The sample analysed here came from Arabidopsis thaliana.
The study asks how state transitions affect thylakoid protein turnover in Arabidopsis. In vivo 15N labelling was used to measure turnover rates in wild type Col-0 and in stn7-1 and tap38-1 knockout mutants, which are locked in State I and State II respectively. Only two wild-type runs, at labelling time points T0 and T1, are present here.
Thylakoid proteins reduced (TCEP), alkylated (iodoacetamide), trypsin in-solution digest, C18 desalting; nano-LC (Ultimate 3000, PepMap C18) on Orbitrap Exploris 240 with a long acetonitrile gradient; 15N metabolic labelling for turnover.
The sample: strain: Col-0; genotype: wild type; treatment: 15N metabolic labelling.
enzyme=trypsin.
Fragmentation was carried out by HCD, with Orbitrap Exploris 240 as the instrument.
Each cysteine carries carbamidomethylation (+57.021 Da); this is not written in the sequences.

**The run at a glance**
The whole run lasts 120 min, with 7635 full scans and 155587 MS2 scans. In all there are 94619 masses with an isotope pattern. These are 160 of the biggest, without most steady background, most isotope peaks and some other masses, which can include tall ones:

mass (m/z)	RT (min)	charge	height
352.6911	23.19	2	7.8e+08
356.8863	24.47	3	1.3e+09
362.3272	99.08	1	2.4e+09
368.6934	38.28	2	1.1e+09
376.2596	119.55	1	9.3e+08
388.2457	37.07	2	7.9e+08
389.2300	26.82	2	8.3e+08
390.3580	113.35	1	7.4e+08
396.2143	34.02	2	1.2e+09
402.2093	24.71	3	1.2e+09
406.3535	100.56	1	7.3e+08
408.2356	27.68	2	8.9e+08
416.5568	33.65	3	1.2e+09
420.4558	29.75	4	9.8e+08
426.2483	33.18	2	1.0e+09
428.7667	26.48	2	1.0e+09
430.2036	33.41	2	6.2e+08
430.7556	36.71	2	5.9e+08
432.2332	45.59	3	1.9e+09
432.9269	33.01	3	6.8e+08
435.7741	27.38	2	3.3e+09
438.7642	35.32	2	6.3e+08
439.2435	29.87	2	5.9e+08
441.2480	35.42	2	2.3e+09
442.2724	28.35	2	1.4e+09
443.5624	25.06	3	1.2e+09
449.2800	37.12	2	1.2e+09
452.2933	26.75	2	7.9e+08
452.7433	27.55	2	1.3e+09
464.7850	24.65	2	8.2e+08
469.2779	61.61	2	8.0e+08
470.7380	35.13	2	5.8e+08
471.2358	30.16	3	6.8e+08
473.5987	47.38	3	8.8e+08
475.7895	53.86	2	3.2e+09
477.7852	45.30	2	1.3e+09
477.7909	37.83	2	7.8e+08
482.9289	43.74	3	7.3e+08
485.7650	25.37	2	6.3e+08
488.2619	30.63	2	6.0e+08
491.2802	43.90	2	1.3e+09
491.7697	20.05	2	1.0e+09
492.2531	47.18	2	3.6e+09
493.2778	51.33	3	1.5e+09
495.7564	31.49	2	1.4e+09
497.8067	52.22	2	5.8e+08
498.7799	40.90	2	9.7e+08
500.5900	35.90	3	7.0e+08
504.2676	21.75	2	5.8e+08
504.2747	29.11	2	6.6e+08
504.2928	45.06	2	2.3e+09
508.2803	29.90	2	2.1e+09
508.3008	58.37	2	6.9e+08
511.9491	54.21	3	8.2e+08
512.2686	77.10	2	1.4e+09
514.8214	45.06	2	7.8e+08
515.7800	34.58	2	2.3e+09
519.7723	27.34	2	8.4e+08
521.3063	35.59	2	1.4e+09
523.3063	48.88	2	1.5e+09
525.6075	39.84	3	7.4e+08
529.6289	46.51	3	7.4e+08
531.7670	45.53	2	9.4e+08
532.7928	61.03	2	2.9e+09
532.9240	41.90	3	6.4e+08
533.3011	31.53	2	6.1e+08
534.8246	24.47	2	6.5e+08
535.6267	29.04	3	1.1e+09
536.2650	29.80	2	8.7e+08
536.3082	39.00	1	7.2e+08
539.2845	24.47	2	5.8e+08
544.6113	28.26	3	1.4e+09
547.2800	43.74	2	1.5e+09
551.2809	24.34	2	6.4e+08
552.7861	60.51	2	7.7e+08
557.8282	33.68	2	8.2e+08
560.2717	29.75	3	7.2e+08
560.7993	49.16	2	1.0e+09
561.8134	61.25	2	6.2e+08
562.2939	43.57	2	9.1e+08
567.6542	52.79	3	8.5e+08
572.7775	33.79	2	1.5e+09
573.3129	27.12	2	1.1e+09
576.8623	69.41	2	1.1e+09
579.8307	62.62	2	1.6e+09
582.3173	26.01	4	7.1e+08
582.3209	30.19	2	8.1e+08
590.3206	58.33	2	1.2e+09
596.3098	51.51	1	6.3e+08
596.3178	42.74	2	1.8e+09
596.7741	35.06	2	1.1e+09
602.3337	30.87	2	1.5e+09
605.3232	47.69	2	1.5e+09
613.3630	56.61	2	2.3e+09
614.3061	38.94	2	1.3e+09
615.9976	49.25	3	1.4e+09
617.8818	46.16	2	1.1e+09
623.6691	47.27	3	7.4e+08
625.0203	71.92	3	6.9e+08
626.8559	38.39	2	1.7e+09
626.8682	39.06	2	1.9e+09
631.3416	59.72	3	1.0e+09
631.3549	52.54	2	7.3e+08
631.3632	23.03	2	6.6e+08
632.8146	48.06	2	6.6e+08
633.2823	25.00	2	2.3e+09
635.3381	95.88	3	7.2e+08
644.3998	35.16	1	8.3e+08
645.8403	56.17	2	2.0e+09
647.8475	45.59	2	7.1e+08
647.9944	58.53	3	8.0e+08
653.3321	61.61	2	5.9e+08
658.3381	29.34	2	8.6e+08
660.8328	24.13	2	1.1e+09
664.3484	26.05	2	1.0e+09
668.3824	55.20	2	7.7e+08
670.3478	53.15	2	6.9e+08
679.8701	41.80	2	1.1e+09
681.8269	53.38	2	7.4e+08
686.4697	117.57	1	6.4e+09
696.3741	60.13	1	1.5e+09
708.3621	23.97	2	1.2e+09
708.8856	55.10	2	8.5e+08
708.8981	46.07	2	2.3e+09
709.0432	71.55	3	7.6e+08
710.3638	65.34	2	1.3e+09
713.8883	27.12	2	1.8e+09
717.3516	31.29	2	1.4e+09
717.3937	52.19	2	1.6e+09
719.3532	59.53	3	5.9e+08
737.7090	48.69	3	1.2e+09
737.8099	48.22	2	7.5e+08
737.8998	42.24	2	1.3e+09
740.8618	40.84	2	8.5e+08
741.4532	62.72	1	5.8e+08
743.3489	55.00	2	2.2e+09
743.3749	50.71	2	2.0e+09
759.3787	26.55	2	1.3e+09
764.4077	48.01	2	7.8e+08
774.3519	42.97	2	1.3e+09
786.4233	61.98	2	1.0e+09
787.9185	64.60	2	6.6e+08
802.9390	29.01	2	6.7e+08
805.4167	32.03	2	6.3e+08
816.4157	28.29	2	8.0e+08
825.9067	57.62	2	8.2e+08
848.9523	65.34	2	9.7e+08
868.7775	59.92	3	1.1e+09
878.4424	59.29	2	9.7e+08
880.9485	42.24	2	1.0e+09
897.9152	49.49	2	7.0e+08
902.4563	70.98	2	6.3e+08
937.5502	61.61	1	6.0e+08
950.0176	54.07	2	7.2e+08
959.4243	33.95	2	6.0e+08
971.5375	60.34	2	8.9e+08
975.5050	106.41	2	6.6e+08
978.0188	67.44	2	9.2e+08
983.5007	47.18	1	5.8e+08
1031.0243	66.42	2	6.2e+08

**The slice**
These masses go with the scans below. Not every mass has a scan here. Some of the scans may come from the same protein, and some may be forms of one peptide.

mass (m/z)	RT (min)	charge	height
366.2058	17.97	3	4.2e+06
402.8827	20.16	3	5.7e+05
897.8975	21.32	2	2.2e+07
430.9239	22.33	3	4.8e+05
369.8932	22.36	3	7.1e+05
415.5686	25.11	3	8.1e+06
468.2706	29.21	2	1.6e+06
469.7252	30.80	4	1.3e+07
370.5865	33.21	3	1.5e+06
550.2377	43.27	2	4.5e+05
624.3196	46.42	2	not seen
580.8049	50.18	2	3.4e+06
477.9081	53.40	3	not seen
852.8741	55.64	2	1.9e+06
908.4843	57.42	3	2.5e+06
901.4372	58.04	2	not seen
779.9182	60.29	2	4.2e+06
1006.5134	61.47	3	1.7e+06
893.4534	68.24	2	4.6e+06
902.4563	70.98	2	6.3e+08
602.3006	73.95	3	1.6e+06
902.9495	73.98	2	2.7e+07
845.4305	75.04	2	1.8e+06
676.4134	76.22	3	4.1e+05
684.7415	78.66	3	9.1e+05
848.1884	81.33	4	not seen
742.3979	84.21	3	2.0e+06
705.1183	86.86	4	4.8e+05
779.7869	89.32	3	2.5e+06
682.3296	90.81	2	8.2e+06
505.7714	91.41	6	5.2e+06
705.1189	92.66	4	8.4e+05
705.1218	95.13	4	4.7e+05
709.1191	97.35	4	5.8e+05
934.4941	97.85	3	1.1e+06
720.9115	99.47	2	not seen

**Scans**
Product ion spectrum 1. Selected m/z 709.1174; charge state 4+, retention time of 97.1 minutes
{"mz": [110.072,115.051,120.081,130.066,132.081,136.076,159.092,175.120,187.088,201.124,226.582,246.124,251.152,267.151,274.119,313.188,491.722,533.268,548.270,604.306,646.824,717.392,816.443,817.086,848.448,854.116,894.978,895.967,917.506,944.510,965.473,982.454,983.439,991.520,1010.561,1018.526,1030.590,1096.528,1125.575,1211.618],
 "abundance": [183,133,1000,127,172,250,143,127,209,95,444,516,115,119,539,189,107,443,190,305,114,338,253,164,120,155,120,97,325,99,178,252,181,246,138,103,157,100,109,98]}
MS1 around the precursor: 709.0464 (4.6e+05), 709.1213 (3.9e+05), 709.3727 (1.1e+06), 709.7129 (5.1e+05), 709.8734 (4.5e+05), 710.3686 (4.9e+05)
Match: SWLSTSHFVLGFFLFVGHLW[Dioxidation]HAGR (prob. 35%); else something unlisted (prob. 65%)
Fragment assignments: 110.072 immonium H, 120.081 immonium F, 159.092 immonium W, 175.120 y1, 246.124 a2, 274.119 b2, 854.116 y22^3+, 894.978 y15^2+, 944.510 y16^2+, 965.473 y8, 1211.618 y10

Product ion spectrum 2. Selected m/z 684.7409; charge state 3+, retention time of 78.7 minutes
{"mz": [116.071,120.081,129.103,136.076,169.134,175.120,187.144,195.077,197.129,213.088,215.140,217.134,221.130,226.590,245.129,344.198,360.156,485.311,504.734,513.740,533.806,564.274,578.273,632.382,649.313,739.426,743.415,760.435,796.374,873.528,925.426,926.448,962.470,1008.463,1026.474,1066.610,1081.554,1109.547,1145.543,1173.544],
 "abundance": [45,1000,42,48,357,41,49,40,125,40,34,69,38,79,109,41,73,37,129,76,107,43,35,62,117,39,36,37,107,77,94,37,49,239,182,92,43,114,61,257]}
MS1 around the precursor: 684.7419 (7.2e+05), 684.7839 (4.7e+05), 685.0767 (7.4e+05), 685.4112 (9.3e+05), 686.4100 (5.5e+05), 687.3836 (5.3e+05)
Match: PVLRPFLQDIIQFGPLAK (prob. 90%)
Fragment assignments: 120.081 immonium F, 129.103 y1-H2O, 169.134 a2, 197.129 b2, 217.134 int. PF-CO, 245.129 int. PF, 485.311 y5, 533.806 b9^2+, 632.382 y6, 743.415 y7-NH3, 760.435 y7, 873.528 y8, 1066.610 b9

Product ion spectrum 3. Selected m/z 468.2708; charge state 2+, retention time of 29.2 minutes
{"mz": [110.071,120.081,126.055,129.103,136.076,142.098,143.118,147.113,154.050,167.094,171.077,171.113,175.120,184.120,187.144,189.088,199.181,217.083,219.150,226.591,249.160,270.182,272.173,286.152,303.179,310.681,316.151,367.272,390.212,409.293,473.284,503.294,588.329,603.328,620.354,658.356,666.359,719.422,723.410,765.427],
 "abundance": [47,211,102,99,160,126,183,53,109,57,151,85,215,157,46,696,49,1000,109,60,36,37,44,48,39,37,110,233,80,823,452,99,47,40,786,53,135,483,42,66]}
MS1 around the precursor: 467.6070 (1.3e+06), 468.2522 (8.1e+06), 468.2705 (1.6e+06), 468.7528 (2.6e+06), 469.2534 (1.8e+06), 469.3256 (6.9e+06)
Match: GIVYLGSAR (prob. 90%)
Fragment assignments: 136.076 immonium Y, 143.118 a2, 171.113 b2, 175.120 y1, 270.182 b3, 390.212 y4, 503.294 y5, 666.359 y6, 765.427 y7

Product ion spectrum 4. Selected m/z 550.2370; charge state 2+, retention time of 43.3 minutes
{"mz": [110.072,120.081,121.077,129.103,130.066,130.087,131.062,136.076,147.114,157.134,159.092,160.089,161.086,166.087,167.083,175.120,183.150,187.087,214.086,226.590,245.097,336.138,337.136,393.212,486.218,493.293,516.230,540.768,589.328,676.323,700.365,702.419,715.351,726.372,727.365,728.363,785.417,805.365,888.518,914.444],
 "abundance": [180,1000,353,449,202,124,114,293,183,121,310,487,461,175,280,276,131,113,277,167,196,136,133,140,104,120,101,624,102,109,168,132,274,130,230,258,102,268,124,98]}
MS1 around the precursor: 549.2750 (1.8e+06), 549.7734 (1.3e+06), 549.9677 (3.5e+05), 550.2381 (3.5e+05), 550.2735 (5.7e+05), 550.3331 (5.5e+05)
Match: FM[Oxidation]EWWER (prob. 99%)
Fragment assignments: 120.081 immonium F, 159.092 immonium W, 175.120 y1, 676.323 y4, 805.365 y5

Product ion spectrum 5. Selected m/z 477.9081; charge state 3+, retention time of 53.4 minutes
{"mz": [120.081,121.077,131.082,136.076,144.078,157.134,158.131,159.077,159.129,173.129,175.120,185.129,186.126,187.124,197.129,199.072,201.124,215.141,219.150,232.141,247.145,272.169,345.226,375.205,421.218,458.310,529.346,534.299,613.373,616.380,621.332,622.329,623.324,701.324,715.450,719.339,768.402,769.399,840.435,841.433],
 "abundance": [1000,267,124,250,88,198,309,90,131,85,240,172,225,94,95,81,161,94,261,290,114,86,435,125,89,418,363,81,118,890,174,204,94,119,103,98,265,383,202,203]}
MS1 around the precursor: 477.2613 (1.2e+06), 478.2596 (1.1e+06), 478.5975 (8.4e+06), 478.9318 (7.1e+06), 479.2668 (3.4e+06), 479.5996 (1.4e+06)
Match: unidentified

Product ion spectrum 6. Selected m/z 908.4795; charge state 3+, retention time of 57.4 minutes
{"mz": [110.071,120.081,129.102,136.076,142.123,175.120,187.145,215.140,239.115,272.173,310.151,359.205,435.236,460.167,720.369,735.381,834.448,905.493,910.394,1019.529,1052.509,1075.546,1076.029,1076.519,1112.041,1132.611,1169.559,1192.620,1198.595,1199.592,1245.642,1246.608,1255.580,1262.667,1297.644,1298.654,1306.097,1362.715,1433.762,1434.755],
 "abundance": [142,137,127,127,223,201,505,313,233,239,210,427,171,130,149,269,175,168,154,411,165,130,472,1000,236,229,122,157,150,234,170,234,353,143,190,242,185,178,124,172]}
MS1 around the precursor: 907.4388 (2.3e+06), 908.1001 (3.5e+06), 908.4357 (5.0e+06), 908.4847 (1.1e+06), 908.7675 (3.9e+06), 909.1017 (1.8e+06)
Match: THAPLGSLNSVGGVATEINAVNYVSPR (prob. 90%)
Fragment assignments: 110.071 immonium H, 136.076 immonium Y, 175.120 y1, 239.115 b2, 272.173 y2, 310.151 b3, 359.205 y3, 735.381 y6, 834.448 y7, 905.493 y8, 1019.529 y9, 1132.611 y10, 1362.715 y12

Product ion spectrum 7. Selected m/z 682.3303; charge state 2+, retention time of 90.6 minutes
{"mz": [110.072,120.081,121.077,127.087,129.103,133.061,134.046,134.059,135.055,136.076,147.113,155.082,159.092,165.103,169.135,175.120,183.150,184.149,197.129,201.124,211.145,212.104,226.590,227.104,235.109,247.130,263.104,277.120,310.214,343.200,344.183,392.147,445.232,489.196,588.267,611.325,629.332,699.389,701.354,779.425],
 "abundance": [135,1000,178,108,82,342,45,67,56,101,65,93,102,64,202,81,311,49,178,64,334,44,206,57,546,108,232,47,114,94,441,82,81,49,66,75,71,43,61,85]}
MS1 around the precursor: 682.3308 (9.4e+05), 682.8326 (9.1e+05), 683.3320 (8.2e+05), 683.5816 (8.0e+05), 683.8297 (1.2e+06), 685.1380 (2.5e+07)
Match: DFEPVLSMTPLN[Deamidated] (prob. 90%)
Fragment assignments: 120.081 immonium F, 134.046 y1, 169.135 int. PV-CO, 183.150 int. PL-CO, 197.129 int. PV, 201.124 int. LS, 211.145 int. PL, 227.104 int. EP, 235.109 a2, 247.130 y2, 263.104 b2, 277.120 int. FE, 310.214 int. PVL, 344.183 y3, 392.147 b3, 445.232 y4, 489.196 b4, 588.267 b5, 629.332 int. PVLSMT, 701.354 b6

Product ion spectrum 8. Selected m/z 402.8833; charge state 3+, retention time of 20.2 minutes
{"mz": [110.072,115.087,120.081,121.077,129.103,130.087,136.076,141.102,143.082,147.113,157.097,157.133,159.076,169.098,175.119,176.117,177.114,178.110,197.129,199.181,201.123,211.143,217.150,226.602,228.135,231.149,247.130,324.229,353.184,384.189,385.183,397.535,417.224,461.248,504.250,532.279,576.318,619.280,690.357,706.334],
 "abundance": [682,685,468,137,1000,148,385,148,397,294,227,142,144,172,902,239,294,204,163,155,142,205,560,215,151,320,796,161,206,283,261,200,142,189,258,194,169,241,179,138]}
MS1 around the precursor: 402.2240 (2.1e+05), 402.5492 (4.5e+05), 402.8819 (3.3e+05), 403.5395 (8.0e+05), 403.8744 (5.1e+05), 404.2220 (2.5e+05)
Match: AAAAGFEKGIDR at M+1 (prob. 30%); else something unlisted (prob. 70%)
Fragment assignments: 115.087 a2, 120.081 immonium F, 143.082 b2, 175.119 y1, 461.248 y8^2+, 532.279 y10^2+

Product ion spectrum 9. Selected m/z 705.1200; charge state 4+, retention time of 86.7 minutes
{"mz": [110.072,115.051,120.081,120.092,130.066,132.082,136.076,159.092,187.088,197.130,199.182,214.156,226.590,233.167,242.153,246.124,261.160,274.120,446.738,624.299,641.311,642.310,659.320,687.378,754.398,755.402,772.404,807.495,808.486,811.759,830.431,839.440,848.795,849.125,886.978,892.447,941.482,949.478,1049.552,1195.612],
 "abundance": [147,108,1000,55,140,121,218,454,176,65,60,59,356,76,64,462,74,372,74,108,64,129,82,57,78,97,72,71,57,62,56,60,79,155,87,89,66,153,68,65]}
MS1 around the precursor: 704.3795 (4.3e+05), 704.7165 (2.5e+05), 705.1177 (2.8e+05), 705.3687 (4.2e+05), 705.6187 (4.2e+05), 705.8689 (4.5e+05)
Match: SWLSTSHFVLGFFLFVGHLW[Oxidation]HAGR (prob. 35%); else something unlisted (prob. 65%)
Fragment assignments: 110.072 immonium H, 120.081 immonium F, 159.092 immonium W, 233.167 int. FL-CO, 246.124 a2, 261.160 int. FL, 274.120 b2, 446.738 y7^2+, 642.310 y5, 755.402 y6, 830.431 y14^2+, 848.795 y22^3+, 849.125 y22^3+ 13C, 886.978 y15^2+, 892.447 y7, 949.478 y8, 1195.612 y10

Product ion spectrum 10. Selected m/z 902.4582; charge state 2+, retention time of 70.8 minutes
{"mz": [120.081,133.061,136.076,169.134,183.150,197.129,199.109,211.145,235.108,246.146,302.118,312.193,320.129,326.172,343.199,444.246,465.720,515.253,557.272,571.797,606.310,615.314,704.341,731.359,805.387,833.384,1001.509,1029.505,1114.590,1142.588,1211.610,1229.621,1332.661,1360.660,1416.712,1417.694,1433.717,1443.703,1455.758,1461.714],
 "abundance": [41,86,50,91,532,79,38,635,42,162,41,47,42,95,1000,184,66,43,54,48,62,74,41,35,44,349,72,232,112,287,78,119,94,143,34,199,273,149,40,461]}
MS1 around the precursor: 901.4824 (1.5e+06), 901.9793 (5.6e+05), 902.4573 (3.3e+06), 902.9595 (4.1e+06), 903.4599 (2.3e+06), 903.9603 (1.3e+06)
Match: GIDRDFEPVLSMTPLN (prob. 99%)
Fragment assignments: 120.081 immonium F, 133.061 y1, 169.134 int. PV-CO, 183.150 int. PL-CO, 197.129 int. PV, 199.109 int. TP, 211.145 int. PL, 246.146 y2, 302.118 int. SMT-H2O, 312.193 int. TPL, 320.129 int. SMT, 326.172 y3-NH3, 343.199 y3, 444.246 y4, 465.720 b8^2+, 515.253 b9^2+, 557.272 b5, 571.797 b10^2+, 606.310 b11-H2O^2+, 615.314 b11^2+, 704.341 b6, 731.359 b13^2+, 805.387 a7, 833.384 b7, 1001.509 a9, 1029.505 b9, 1114.590 a10, 1142.588 b10, 1211.610 b11-H2O, 1229.621 b11, 1332.661 a12, 1360.660 b12, 1433.717 a13, 1443.703 b13-H2O, 1461.714 b13

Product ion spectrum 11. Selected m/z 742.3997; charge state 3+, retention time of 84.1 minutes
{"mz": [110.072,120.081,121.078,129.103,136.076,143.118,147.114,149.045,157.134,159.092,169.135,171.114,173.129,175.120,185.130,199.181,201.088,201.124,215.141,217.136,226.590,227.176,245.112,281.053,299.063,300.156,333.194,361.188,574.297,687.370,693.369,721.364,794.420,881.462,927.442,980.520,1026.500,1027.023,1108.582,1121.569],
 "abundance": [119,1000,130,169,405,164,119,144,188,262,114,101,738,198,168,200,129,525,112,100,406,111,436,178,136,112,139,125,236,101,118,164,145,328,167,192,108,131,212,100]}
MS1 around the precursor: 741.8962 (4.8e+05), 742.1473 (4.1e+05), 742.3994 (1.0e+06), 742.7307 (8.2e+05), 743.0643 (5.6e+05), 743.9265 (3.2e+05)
Match: EAVTFGVTGAALGAVSTAAFAWK (prob. 90%)
Fragment assignments: 120.081 immonium F, 129.103 y1-H2O, 147.114 y1, 159.092 immonium W, 201.088 b2, 300.156 b3, 333.194 y2, 361.188 int. AAFA, 693.369 y6, 794.420 y7, 881.462 y8, 980.520 y9, 1108.582 y11

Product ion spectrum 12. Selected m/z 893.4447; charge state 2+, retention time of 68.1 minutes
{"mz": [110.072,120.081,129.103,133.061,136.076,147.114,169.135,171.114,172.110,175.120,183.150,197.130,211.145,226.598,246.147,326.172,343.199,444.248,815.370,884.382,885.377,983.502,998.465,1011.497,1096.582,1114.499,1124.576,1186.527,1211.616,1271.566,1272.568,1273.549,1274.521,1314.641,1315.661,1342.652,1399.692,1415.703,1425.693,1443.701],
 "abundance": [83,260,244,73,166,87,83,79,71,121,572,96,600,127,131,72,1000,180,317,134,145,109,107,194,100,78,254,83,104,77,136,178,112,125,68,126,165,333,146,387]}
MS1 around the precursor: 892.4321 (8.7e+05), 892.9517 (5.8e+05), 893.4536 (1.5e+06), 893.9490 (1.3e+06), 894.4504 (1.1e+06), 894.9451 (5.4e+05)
Match: GID[Dehydrated]RDFEPVLSMTPLN (prob. 40%); else GIDRD[Dehydrated]FEPVLSMTPLN (prob. 40%); else GIDRDFE[Dehydrated]PVLSMTPLN (prob. 10%)
Same sequence; the site is what is uncertain.
Fragment assignments (first sequence): 120.081 immonium F, 133.061 y1, 169.135 int. PV-CO, 171.114 b2, 183.150 int. PL-CO, 197.130 int. PV, 211.145 int. PL, 246.147 y2, 326.172 y3-NH3, 343.199 y3, 444.248 y4, 815.370 b7, 983.502 a9, 1011.497 b9, 1096.582 a10, 1124.576 b10, 1211.616 b11, 1342.652 b12, 1415.703 a13, 1425.693 b13-H2O, 1443.701 b13

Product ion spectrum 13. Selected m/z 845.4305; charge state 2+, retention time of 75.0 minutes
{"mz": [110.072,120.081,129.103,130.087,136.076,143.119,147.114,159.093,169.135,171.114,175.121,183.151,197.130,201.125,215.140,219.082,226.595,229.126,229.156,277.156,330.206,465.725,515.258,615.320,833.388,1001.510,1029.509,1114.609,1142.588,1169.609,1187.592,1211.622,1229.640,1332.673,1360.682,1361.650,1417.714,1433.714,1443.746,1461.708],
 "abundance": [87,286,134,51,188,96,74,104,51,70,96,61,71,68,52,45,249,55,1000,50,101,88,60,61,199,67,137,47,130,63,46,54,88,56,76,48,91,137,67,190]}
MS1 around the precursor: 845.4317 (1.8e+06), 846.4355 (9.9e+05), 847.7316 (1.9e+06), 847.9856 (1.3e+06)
Against scan 10, the neutral mass is about 114.06 Da lighter. The peaks in common include that scan's b8^2+, b9, b9^2+, b10, b11, b11^2+, b12 and b13.
Match: GIDRDFEPVLSMTPL (prob. 99%)
Fragment assignments: 120.081 immonium F, 143.119 a2, 169.135 int. PV-CO, 171.114 b2, 197.130 int. PV, 201.125 int. LS, 219.082 int. SM, 229.156 y2, 330.206 y3, 465.725 b8^2+, 515.258 b9^2+, 615.320 b11^2+, 833.388 b7, 1001.510 a9, 1029.509 b9, 1142.588 b10, 1211.622 b11-H2O, 1229.640 b11, 1332.673 a12, 1360.682 b12, 1461.708 b13

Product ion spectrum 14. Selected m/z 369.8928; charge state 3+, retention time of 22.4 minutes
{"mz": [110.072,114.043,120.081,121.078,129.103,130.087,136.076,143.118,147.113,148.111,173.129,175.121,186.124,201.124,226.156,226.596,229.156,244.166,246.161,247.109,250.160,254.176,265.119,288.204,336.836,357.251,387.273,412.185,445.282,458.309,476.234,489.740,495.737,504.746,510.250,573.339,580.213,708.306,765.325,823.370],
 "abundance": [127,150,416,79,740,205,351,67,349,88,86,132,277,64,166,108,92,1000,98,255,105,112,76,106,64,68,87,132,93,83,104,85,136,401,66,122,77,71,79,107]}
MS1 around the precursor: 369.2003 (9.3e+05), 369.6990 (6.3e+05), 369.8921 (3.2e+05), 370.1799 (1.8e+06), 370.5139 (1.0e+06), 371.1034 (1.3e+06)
Match: KHGLVDAVIR (prob. 90%)
Fragment assignments: 110.072 immonium H, 175.121 y1, 288.204 y2, 387.273 y3, 458.309 y4, 573.339 y5

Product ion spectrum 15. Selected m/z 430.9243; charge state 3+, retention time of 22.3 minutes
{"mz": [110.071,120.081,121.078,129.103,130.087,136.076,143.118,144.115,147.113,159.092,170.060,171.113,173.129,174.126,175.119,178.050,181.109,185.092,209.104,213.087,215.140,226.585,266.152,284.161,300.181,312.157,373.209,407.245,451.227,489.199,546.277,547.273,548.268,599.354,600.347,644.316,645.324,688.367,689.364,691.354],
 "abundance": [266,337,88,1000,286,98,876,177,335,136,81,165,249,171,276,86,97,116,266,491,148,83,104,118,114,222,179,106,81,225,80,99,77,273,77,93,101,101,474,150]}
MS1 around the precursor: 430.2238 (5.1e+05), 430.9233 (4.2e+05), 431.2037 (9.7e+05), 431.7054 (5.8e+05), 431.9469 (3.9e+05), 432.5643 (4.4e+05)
Match: AHIEIKPEVVR (prob. 90%)
Fragment assignments: 110.071 immonium H, 175.119 y1, 181.109 a2, 209.104 b2, 300.181 y5^2+, 407.245 y10^3+, 451.227 b4, 599.354 y5

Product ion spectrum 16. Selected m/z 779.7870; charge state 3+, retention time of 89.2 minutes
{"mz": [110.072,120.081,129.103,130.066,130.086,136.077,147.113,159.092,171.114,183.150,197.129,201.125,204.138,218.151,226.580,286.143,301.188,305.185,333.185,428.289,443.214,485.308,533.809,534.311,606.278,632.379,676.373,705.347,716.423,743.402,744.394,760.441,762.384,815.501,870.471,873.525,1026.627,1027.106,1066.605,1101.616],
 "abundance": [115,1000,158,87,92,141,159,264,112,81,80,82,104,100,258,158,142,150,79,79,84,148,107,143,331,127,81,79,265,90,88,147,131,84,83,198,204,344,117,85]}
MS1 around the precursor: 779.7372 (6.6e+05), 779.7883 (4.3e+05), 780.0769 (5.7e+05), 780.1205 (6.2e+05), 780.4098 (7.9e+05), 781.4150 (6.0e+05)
Relative to scan 2, the neutral mass is about 285.14 Da heavier. The peaks in common include that scan's y5, y6, y7 and y8. Shifted by that mass, divided by the ion's charge: that scan's b9^2+ to 676.373 (b12^2+ here).
Match: LGDPVLRPFLQDIIQFGPLAK (prob. 99%)
Fragment assignments: 120.081 immonium F, 129.103 y1-H2O, 130.086 y1-NH3, 147.113 y1, 171.114 b2, 197.129 int. PV, 201.125 y2-NH3, 218.151 y2, 286.143 b3, 428.289 y4, 485.308 y5, 632.379 y6, 676.373 b12^2+, 743.402 y7-NH3, 760.441 y7, 873.525 y8

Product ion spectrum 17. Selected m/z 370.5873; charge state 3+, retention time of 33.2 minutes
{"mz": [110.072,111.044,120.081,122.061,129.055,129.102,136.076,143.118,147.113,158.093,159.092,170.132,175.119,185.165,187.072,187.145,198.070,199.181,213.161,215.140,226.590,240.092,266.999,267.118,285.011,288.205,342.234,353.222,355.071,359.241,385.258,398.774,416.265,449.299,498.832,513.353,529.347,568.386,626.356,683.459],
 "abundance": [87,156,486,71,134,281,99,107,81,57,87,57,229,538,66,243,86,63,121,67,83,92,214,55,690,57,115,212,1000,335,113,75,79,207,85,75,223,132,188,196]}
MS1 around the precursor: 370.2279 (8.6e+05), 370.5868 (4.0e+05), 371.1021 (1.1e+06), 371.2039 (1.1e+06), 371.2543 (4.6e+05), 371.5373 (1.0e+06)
Match: LVTLGIKPIR (prob. 99%)
Fragment assignments: 158.093 y1-NH3, 175.119 y1, 185.165 a2, 213.161 b2, 288.205 y2, 342.234 y6^2+, 385.258 y3, 398.774 y7^2+, 449.299 y8^2+, 498.832 y9^2+, 513.353 y4, 683.459 y6

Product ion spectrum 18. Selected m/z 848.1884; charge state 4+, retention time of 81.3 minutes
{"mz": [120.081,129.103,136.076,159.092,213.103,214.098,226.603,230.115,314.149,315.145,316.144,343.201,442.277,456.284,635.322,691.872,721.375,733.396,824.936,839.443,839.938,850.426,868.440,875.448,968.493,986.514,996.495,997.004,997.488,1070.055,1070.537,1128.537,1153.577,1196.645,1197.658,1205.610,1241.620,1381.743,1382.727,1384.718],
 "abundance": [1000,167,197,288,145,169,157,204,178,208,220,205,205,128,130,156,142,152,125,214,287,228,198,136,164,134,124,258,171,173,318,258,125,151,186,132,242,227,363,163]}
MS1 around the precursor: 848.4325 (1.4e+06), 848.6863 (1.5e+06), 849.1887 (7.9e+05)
Match: SPHGAALSFLGGGVFGWTFGQEVANHTLQLYK (prob. 60%); else something unlisted (prob. 40%)
Fragment assignments: 120.081 immonium F, 129.103 y1-H2O, 136.076 immonium Y, 159.092 immonium W, 721.375 b8, 850.426 b9-H2O, 868.440 b9, 996.495 y17^2+, 997.004 y17^2+ 13C, 1070.055 y18^2+
Probably mixed in: TGALLLDGNTLNYFGK, charge 2, m/z 848.95; its peaks: 230.115 b3, 456.284 b5, 1128.537 y10, 1241.620 y11

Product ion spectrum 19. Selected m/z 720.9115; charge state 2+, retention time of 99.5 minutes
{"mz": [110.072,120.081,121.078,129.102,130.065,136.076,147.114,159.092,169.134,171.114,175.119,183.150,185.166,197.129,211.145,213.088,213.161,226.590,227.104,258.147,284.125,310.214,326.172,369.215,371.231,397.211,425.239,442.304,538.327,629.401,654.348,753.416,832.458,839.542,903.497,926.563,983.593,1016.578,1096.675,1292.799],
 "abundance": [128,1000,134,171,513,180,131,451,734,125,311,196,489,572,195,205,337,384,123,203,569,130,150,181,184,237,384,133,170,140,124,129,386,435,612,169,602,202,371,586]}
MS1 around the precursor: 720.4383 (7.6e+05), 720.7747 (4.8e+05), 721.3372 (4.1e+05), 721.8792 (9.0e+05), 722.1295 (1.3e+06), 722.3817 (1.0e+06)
Match: [Gln->pyro-Glu]-QSILLALQELSSR (prob. 90%)
Fragment assignments: 175.119 y1, 425.239 b4, 538.327 b5, 832.458 y7, 903.497 y8, 1016.578 y9
Probably mixed in: IVTGVPDAIPVIGSPLVELLR, charge 3, m/z 720.10; its peaks: 213.161 b2, 371.231 b4, 629.401 y5, 753.416 b8, 839.542 y7, 983.593 y9, 1096.675 y10, 1292.799 y12

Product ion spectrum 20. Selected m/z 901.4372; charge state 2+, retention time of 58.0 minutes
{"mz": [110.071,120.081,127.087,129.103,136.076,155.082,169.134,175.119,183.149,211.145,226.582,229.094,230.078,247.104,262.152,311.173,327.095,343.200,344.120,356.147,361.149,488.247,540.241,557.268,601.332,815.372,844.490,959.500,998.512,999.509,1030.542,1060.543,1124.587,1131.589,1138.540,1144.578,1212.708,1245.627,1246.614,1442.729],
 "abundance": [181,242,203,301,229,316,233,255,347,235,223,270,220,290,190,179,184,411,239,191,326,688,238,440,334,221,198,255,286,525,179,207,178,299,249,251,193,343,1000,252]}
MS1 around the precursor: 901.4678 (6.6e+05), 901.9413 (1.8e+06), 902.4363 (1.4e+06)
Match: GIDRDFE[Dehydrated]PVLSM[Oxidation]TPLN (prob. 15%); else GID[Dehydrated]RDFEPVLSM[Oxidation]TPLN (prob. 5%); else GIDRD[Dehydrated]FEPVLSM[Oxidation]TPLN (prob. 5%); else something unlisted (prob. 75%)
Same sequence; the site is what is uncertain.
Fragment assignments (first sequence): 120.081 immonium F, 343.200 y3, 540.241 b5-NH3, 557.268 b5, 815.372 b7, 1124.587 b10, 1245.627 y11

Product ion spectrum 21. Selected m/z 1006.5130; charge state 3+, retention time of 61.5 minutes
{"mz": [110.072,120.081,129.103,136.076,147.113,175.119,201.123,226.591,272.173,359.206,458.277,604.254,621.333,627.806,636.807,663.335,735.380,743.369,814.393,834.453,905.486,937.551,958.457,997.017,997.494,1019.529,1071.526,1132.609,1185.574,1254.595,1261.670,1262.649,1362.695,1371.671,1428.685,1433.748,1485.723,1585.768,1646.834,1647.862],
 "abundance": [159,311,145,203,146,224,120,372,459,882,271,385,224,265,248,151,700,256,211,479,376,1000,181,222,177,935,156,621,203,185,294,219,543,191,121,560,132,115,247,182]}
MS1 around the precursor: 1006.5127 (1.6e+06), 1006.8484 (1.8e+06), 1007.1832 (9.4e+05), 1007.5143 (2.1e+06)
Against scan 6, this peptide measures about 294.10 Da heavier. Recurring here: that scan's y2, y3, y6, y7, y8, y9, y10 and y12. Shifted by that mass: scan 6's b3 to 604.254 (b5 here).
Match: YMTHAPLGSLNSVGGVATEINAVNYVSPR (prob. 99%)
Fragment assignments: 110.072 immonium H, 136.076 immonium Y, 175.119 y1, 201.123 int. SL, 272.173 y2, 359.206 y3, 458.277 y4, 604.254 b5, 621.333 y5, 627.806 b12-H2O^2+, 636.807 b12^2+, 735.380 y6, 743.369 b15^2+, 814.393 b7, 834.453 y7, 905.486 y8, 958.457 b9, 1019.529 y9, 1071.526 b10, 1132.609 y10, 1185.574 b11, 1254.595 b12-H2O, 1261.670 y11, 1362.695 y12, 1371.671 b13, 1428.685 b14, 1433.748 y13, 1485.723 b15, 1646.834 y16

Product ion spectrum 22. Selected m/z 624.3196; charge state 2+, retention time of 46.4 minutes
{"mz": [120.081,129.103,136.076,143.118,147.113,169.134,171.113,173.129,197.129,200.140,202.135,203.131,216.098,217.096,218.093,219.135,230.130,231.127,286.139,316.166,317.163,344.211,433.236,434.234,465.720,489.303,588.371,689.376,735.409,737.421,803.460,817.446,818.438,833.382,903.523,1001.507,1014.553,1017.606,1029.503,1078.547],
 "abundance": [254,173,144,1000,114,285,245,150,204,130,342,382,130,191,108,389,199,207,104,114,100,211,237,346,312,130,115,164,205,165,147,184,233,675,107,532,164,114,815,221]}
Compared with scan 13, this peptide measures about 442.22 Da lighter. The peaks in common include that scan's b2, b7, b8^2+ and b9.
Match: GIDRDFEPVLS (prob. 98%)
Fragment assignments: 120.081 immonium F, 143.118 a2, 171.113 b2, 219.135 y2, 286.139 b3, 465.720 b8^2+, 833.382 b7, 1001.507 a9, 1029.503 b9

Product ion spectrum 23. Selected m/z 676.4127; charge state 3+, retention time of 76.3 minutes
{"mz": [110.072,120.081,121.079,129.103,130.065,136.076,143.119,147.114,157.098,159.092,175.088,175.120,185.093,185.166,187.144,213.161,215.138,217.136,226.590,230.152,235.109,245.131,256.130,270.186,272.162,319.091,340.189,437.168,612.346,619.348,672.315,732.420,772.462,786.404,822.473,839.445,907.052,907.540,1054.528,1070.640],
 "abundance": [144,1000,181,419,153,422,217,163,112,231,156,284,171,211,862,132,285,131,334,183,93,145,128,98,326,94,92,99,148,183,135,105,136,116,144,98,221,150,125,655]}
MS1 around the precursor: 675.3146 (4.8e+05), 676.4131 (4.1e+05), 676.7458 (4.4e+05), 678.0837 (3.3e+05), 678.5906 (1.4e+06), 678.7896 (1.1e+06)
Match: TLGLVMLTKPQIIPSIFR (prob. 90%)
Fragment assignments: 120.081 immonium F, 157.098 int. PS-CO, 175.120 y1, 185.093 int. PS, 185.166 int. LV-CO, 187.144 a2, 213.161 int. LV, 215.138 b2, 217.136 int. ML-CO, 230.152 int. TK, 245.131 int. ML, 272.162 b3, 619.348 y5, 772.462 y13^2+, 907.052 y16^2+, 1070.640 y9

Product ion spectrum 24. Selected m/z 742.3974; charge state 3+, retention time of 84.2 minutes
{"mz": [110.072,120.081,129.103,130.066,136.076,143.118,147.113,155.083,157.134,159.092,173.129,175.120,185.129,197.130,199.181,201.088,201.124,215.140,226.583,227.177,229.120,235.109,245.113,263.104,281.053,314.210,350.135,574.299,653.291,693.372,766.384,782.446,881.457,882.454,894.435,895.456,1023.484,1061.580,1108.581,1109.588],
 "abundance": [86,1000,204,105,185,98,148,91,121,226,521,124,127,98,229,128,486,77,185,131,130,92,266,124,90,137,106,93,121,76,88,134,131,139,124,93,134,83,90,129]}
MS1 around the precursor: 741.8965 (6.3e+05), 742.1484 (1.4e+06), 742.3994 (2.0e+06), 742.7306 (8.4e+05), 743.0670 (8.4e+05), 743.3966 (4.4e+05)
The same precursor as scan 11 and at about the same time. Recurring here: that scan's b2, y1, y6, y8 and y11.
Match: EAVTFGVTGAALGAVSTAAFAWK (prob. 60%); else something unlisted (prob. 40%)
Fragment assignments: 120.081 immonium F, 129.103 y1-H2O, 147.113 y1, 159.092 immonium W, 201.088 b2, 693.372 y6, 881.457 y8, 882.454 y8 13C, 1108.581 y11

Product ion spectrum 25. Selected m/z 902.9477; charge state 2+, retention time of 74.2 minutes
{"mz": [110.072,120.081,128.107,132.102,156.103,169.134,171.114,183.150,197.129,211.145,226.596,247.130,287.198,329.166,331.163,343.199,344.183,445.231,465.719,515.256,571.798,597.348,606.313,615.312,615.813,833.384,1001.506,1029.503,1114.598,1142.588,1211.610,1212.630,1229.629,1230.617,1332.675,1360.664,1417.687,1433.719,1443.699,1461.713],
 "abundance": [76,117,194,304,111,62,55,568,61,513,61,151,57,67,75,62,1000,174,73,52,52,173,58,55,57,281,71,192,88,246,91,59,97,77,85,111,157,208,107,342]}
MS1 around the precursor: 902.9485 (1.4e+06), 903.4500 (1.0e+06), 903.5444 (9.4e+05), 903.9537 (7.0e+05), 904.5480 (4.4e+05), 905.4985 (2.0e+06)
Relative to scan 10, the neutral mass is about 0.98 Da heavier. Recurring here: that scan's b9, b9^2+, b10, b10^2+, b11, b11^2+, b12 and b13. Shifted by that mass: scan 10's y2 to 247.130, y3 to 344.183, y4 to 445.231.
Match: GIDRDFEPVLSMTPLN[Deamidated] (prob. 98%)
Fragment assignments: 120.081 immonium F, 169.134 int. PV-CO, 171.114 b2, 183.150 int. PL-CO, 197.129 int. PV, 211.145 int. PL, 247.130 y2, 344.183 y3, 445.231 y4, 465.719 b8^2+, 515.256 b9^2+, 571.798 b10^2+, 606.313 b11-H2O^2+, 615.312 b11^2+, 615.813 b11^2+ 13C, 833.384 b7, 1001.506 a9, 1029.503 b9, 1114.598 a10, 1142.588 b10, 1211.610 b11-H2O, 1229.629 b11, 1230.617 y11-H2O, 1332.675 a12, 1360.664 b12, 1433.719 a13, 1443.699 b13-H2O, 1461.713 b13

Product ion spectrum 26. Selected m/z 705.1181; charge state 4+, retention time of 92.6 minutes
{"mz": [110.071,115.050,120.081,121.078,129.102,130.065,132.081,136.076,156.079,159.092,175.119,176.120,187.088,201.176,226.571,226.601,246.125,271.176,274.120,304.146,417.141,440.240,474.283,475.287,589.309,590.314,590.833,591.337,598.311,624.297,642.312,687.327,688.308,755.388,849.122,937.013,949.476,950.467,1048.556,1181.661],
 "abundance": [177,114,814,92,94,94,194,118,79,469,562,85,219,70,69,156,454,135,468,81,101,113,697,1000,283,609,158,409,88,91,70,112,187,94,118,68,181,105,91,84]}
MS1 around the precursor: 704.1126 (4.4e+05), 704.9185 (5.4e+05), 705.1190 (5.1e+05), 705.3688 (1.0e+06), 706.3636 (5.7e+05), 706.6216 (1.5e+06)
Match: SWLSTSHFVLGFFLFVGHLW[Oxidation]HAGR (prob. 40%); else something unlisted (prob. 60%)
Fragment assignments: 110.071 immonium H, 120.081 immonium F, 159.092 immonium W, 175.119 y1, 246.125 a2, 274.120 b2, 440.240 y4, 598.311 y10^2+, 642.312 y5, 949.476 y8, 1048.556 y9

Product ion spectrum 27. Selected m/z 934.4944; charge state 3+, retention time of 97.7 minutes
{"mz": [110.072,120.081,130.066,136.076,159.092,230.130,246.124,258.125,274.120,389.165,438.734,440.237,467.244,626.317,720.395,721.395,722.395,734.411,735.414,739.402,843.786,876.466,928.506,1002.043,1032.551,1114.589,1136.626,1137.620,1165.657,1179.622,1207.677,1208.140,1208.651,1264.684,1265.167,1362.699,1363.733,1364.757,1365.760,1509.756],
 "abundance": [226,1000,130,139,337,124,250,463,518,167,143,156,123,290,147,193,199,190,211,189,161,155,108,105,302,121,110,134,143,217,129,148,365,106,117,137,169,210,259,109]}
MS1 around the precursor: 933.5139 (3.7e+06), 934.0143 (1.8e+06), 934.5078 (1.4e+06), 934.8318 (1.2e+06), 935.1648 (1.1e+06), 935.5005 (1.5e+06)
Match: SWLSTSHFVLGFFLFVGHLWHAGR (prob. 99%)
Fragment assignments: 110.072 immonium H, 120.081 immonium F, 159.092 immonium W, 246.124 a2, 274.120 b2, 438.734 y7^2+, 440.237 y4, 467.244 y8^2+, 626.317 y5, 720.395 y12^2+, 739.402 y6, 876.466 y7, 928.506 y16^2+, 1002.043 y17^2+, 1032.551 y9, 1179.622 y10, 1208.140 y21^2+, 1208.651 y21^2+ 13C, 1264.684 y22^2+, 1362.699 b12, 1509.756 b13

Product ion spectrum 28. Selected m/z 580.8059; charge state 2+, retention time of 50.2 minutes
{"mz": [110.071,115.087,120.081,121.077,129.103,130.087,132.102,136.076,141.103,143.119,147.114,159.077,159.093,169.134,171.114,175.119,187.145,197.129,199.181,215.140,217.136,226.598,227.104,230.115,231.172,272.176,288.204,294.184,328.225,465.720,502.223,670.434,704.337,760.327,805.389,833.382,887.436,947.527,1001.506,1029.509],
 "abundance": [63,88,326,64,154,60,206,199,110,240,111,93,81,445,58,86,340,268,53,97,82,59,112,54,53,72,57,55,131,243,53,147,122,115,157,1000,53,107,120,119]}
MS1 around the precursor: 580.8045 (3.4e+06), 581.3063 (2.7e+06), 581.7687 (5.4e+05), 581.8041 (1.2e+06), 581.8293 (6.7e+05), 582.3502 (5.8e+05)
Against scan 22, the neutral mass is about 87.03 Da lighter. The peaks in common include scan 22's b2, b7, b8^2+ and b9. Moved by the same mass: that scan's y2 to 132.102 (y1 here).
Match: GIDRDFEPVL (prob. 99%)
Fragment assignments: 120.081 immonium F, 132.102 y1, 143.119 a2, 169.134 int. PV-CO, 171.114 b2, 197.129 int. PV, 227.104 int. EP, 231.172 y2, 328.225 y3, 465.720 b8^2+, 704.337 b6, 805.389 a7, 833.382 b7, 1001.506 a9, 1029.509 b9

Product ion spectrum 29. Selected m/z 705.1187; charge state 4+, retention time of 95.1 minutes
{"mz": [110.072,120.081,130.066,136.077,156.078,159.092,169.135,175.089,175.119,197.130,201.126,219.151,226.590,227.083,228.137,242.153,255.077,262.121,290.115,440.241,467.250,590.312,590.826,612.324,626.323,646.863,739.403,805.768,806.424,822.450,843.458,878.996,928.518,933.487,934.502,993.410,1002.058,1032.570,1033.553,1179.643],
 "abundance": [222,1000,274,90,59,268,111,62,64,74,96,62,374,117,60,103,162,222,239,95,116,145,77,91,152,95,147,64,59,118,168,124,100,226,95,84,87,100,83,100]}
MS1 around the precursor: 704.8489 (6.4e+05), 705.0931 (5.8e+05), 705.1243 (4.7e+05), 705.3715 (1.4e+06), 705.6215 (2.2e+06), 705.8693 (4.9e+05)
Match: SW[Oxidation]LSTSHFVLGFFLFVGHLWHAGR (prob. 40%); else something unlisted (prob. 60%)
Fragment assignments: 110.072 immonium H, 120.081 immonium F, 159.092 immonium W, 175.119 y1, 201.126 int. LS, 262.121 a2, 290.115 b2, 440.241 y4, 467.250 y8^2+, 590.312 y10^2+, 626.323 y5, 646.863 y11^2+, 739.403 y6, 805.768 y21^3+, 822.450 y14^2+, 843.458 y22^3+, 878.996 y15^2+, 928.518 y16^2+, 933.487 y8, 1002.058 y17^2+, 1032.570 y9, 1179.643 y10

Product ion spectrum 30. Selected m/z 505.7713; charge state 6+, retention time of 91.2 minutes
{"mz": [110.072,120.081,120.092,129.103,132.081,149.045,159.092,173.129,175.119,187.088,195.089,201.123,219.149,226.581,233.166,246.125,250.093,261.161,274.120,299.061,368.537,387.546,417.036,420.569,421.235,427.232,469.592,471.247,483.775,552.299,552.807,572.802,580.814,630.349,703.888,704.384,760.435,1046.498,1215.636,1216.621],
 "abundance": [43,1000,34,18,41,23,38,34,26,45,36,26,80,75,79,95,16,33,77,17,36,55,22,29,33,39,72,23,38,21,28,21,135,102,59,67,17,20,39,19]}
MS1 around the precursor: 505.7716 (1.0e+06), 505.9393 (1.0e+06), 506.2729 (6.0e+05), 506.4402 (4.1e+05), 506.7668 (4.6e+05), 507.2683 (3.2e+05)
Match: SWLSTSHFVLGFFLFVGHLWHAGRAR at M+1 (prob. 90%)
Fragment assignments: 110.072 immonium H, 120.081 immonium F, 159.092 immonium W, 173.129 int. LS-CO, 175.119 y1, 195.089 int. GH, 201.123 int. LS, 233.166 int. FL-CO, 246.125 a2, 261.161 int. FL, 274.120 b2, 368.537 y9^3+, 387.546 y10^3+, 420.569 y11^3+, 427.232 y7^2+, 469.592 y12^3+, 483.775 y8^2+, 552.299 y9^2+, 580.814 y10^2+, 630.349 y11^2+, 703.888 y12^2+, 704.384 y12^2+ 13C, 760.435 y13^2+

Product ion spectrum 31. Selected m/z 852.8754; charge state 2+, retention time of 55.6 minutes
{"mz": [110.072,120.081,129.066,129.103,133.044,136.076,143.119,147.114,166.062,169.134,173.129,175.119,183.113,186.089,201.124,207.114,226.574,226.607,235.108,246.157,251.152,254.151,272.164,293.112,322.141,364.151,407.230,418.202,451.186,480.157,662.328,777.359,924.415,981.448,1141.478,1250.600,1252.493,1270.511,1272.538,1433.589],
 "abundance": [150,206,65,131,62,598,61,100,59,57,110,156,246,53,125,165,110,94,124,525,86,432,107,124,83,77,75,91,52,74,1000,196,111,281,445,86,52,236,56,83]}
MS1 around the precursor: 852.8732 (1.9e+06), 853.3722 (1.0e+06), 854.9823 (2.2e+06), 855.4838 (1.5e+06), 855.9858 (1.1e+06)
Match: LSAYECGFDPFGDAR (prob. 99%)
Fragment assignments: 120.081 immonium F, 133.044 immonium C(cam), 136.076 immonium Y, 173.129 a2, 175.119 y1, 183.113 b2-H2O, 201.124 b2, 207.114 int. AY-CO, 235.108 int. AY, 246.157 y2, 254.151 b3-H2O, 272.164 b3, 293.112 int. YE, 322.141 int. SAY, 364.151 int. AYE, 418.202 y4, 451.186 int. SAYE, 480.157 int. CGFD, 662.328 y6, 777.359 y7, 924.415 y8, 981.448 y9, 1141.478 y10, 1252.493 y11-H2O, 1270.511 y11, 1433.589 y12

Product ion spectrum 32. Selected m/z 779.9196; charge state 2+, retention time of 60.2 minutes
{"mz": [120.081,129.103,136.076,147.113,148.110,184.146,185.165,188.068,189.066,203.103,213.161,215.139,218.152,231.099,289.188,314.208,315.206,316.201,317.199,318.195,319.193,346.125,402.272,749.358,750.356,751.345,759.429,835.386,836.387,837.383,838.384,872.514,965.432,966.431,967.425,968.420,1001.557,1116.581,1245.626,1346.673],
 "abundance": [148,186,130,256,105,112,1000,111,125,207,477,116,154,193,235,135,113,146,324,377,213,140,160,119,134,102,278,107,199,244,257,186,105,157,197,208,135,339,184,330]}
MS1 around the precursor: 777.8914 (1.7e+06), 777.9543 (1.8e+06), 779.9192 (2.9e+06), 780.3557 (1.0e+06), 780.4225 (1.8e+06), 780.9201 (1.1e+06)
Match: VLTEDEIEEVIAAK (prob. 99%)
Fragment assignments: 129.103 y1-H2O, 147.113 y1, 185.165 a2, 203.103 int. TE-CO, 213.161 b2, 215.139 int. LT, 218.152 y2, 231.099 int. TE, 289.188 y3, 314.208 b3, 346.125 int. TED, 402.272 y4, 759.429 y7, 872.514 y8, 1001.557 y9, 1116.581 y10, 1245.626 y11, 1346.673 y12

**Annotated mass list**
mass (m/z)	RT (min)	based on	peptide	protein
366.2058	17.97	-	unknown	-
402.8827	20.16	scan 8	AAAAGFEKGIDR at M+1 (only a guess)	psbC, if the peptide is right
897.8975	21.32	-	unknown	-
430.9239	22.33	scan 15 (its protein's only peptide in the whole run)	AHIEIKPEVVR	MAP65-2 (rests on one peptide)
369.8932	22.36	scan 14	KHGLVDAVIR	F17J6.9
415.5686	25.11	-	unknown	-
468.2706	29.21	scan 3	GIVYLGSAR	F17J6.9
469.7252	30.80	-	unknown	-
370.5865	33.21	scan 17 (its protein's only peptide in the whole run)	LVTLGIKPIR	UPF1 (rests on one peptide)
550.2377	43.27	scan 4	FM[Oxidation]EWWER	SDH6
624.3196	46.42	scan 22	GIDRDFEPVLS	psbC
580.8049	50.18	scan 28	GIDRDFEPVL	psbC
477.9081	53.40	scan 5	unknown	-
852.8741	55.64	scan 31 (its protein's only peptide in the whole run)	LSAYECGFDPFGDAR	ND3 (rests on one peptide)
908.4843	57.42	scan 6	THAPLGSLNSVGGVATEINAVNYVSPR	psbC
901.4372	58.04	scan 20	GIDRDFE[Dehydrated]PVLSM[Oxidation]TPLN (only a guess)	psbC, if the peptide is right
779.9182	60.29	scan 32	VLTEDEIEEVIAAK	LCYB
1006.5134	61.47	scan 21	YMTHAPLGSLNSVGGVATEINAVNYVSPR	psbC
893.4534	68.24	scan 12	GID[Dehydrated]RDFEPVLSMTPLN (site uncertain)	psbC
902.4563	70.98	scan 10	GIDRDFEPVLSMTPLN	psbC
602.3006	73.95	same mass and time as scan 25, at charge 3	GIDRDFEPVLSMTPLN[Deamidated]	psbC
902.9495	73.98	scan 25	GIDRDFEPVLSMTPLN[Deamidated]	psbC
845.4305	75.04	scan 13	GIDRDFEPVLSMTPL	psbC
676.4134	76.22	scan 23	TLGLVMLTKPQIIPSIFR	LCYB
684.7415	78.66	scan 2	PVLRPFLQDIIQFGPLAK	LCYB
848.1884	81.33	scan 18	SPHGAALSFLGGGVFGWTFGQEVANHTLQLYK (uncertain)	SDH6, if the peptide is right
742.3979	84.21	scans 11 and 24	EAVTFGVTGAALGAVSTAAFAWK	SDH6
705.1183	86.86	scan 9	SWLSTSHFVLGFFLFVGHLW[Oxidation]HAGR (only a guess)	psbC, if the peptide is right
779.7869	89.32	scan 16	LGDPVLRPFLQDIIQFGPLAK	LCYB
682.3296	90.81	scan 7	DFEPVLSMTPLN[Deamidated]	psbC
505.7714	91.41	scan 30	SWLSTSHFVLGFFLFVGHLWHAGRAR at M+1	psbC
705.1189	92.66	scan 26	SWLSTSHFVLGFFLFVGHLW[Oxidation]HAGR (only a guess)	psbC, if the peptide is right
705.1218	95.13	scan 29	SW[Oxidation]LSTSHFVLGFFLFVGHLWHAGR (only a guess)	psbC, if the peptide is right
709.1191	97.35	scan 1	SWLSTSHFVLGFFLFVGHLW[Dioxidation]HAGR (only a guess)	psbC, if the peptide is right
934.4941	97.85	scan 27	SWLSTSHFVLGFFLFVGHLWHAGR	psbC
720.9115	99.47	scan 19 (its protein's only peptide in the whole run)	[Gln->pyro-Glu]-QSILLALQELSSR	HEN2 (rests on one peptide)

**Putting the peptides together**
- Scans 2, 16, 23 and 32: 4 peptides of Lycopene beta/epsilon cyclase protein (LCYB, Q0WVA1). These scans cover residues 166-179 and 484-522 of its 585 residues.
- Scans 3 and 14: 2 peptides of Uncharacterized protein F17J6.9 (F17J6.9, Q9C6Q0). These scans cover residues 90-98 and 178-187 of its 675 residues.
- Scans 4 and 11: 2 peptides of Succinate dehydrogenase subunit 6, mitochondrial (SDH6, Q941A6). These scans cover residues 66-88 and 133-139 of its 142 residues. Scans 18 and 24 may belong here too.
- Scans 6, 7, 10, 12, 13, 21, 22, 25, 27, 28 and 30: 9 peptides of Photosystem II CP43 reaction center protein (psbC, P56778). These scans cover residues 395-449 and 458-473 of its 473 residues. Scans 1, 8, 9, 20, 26 and 29 may belong here too.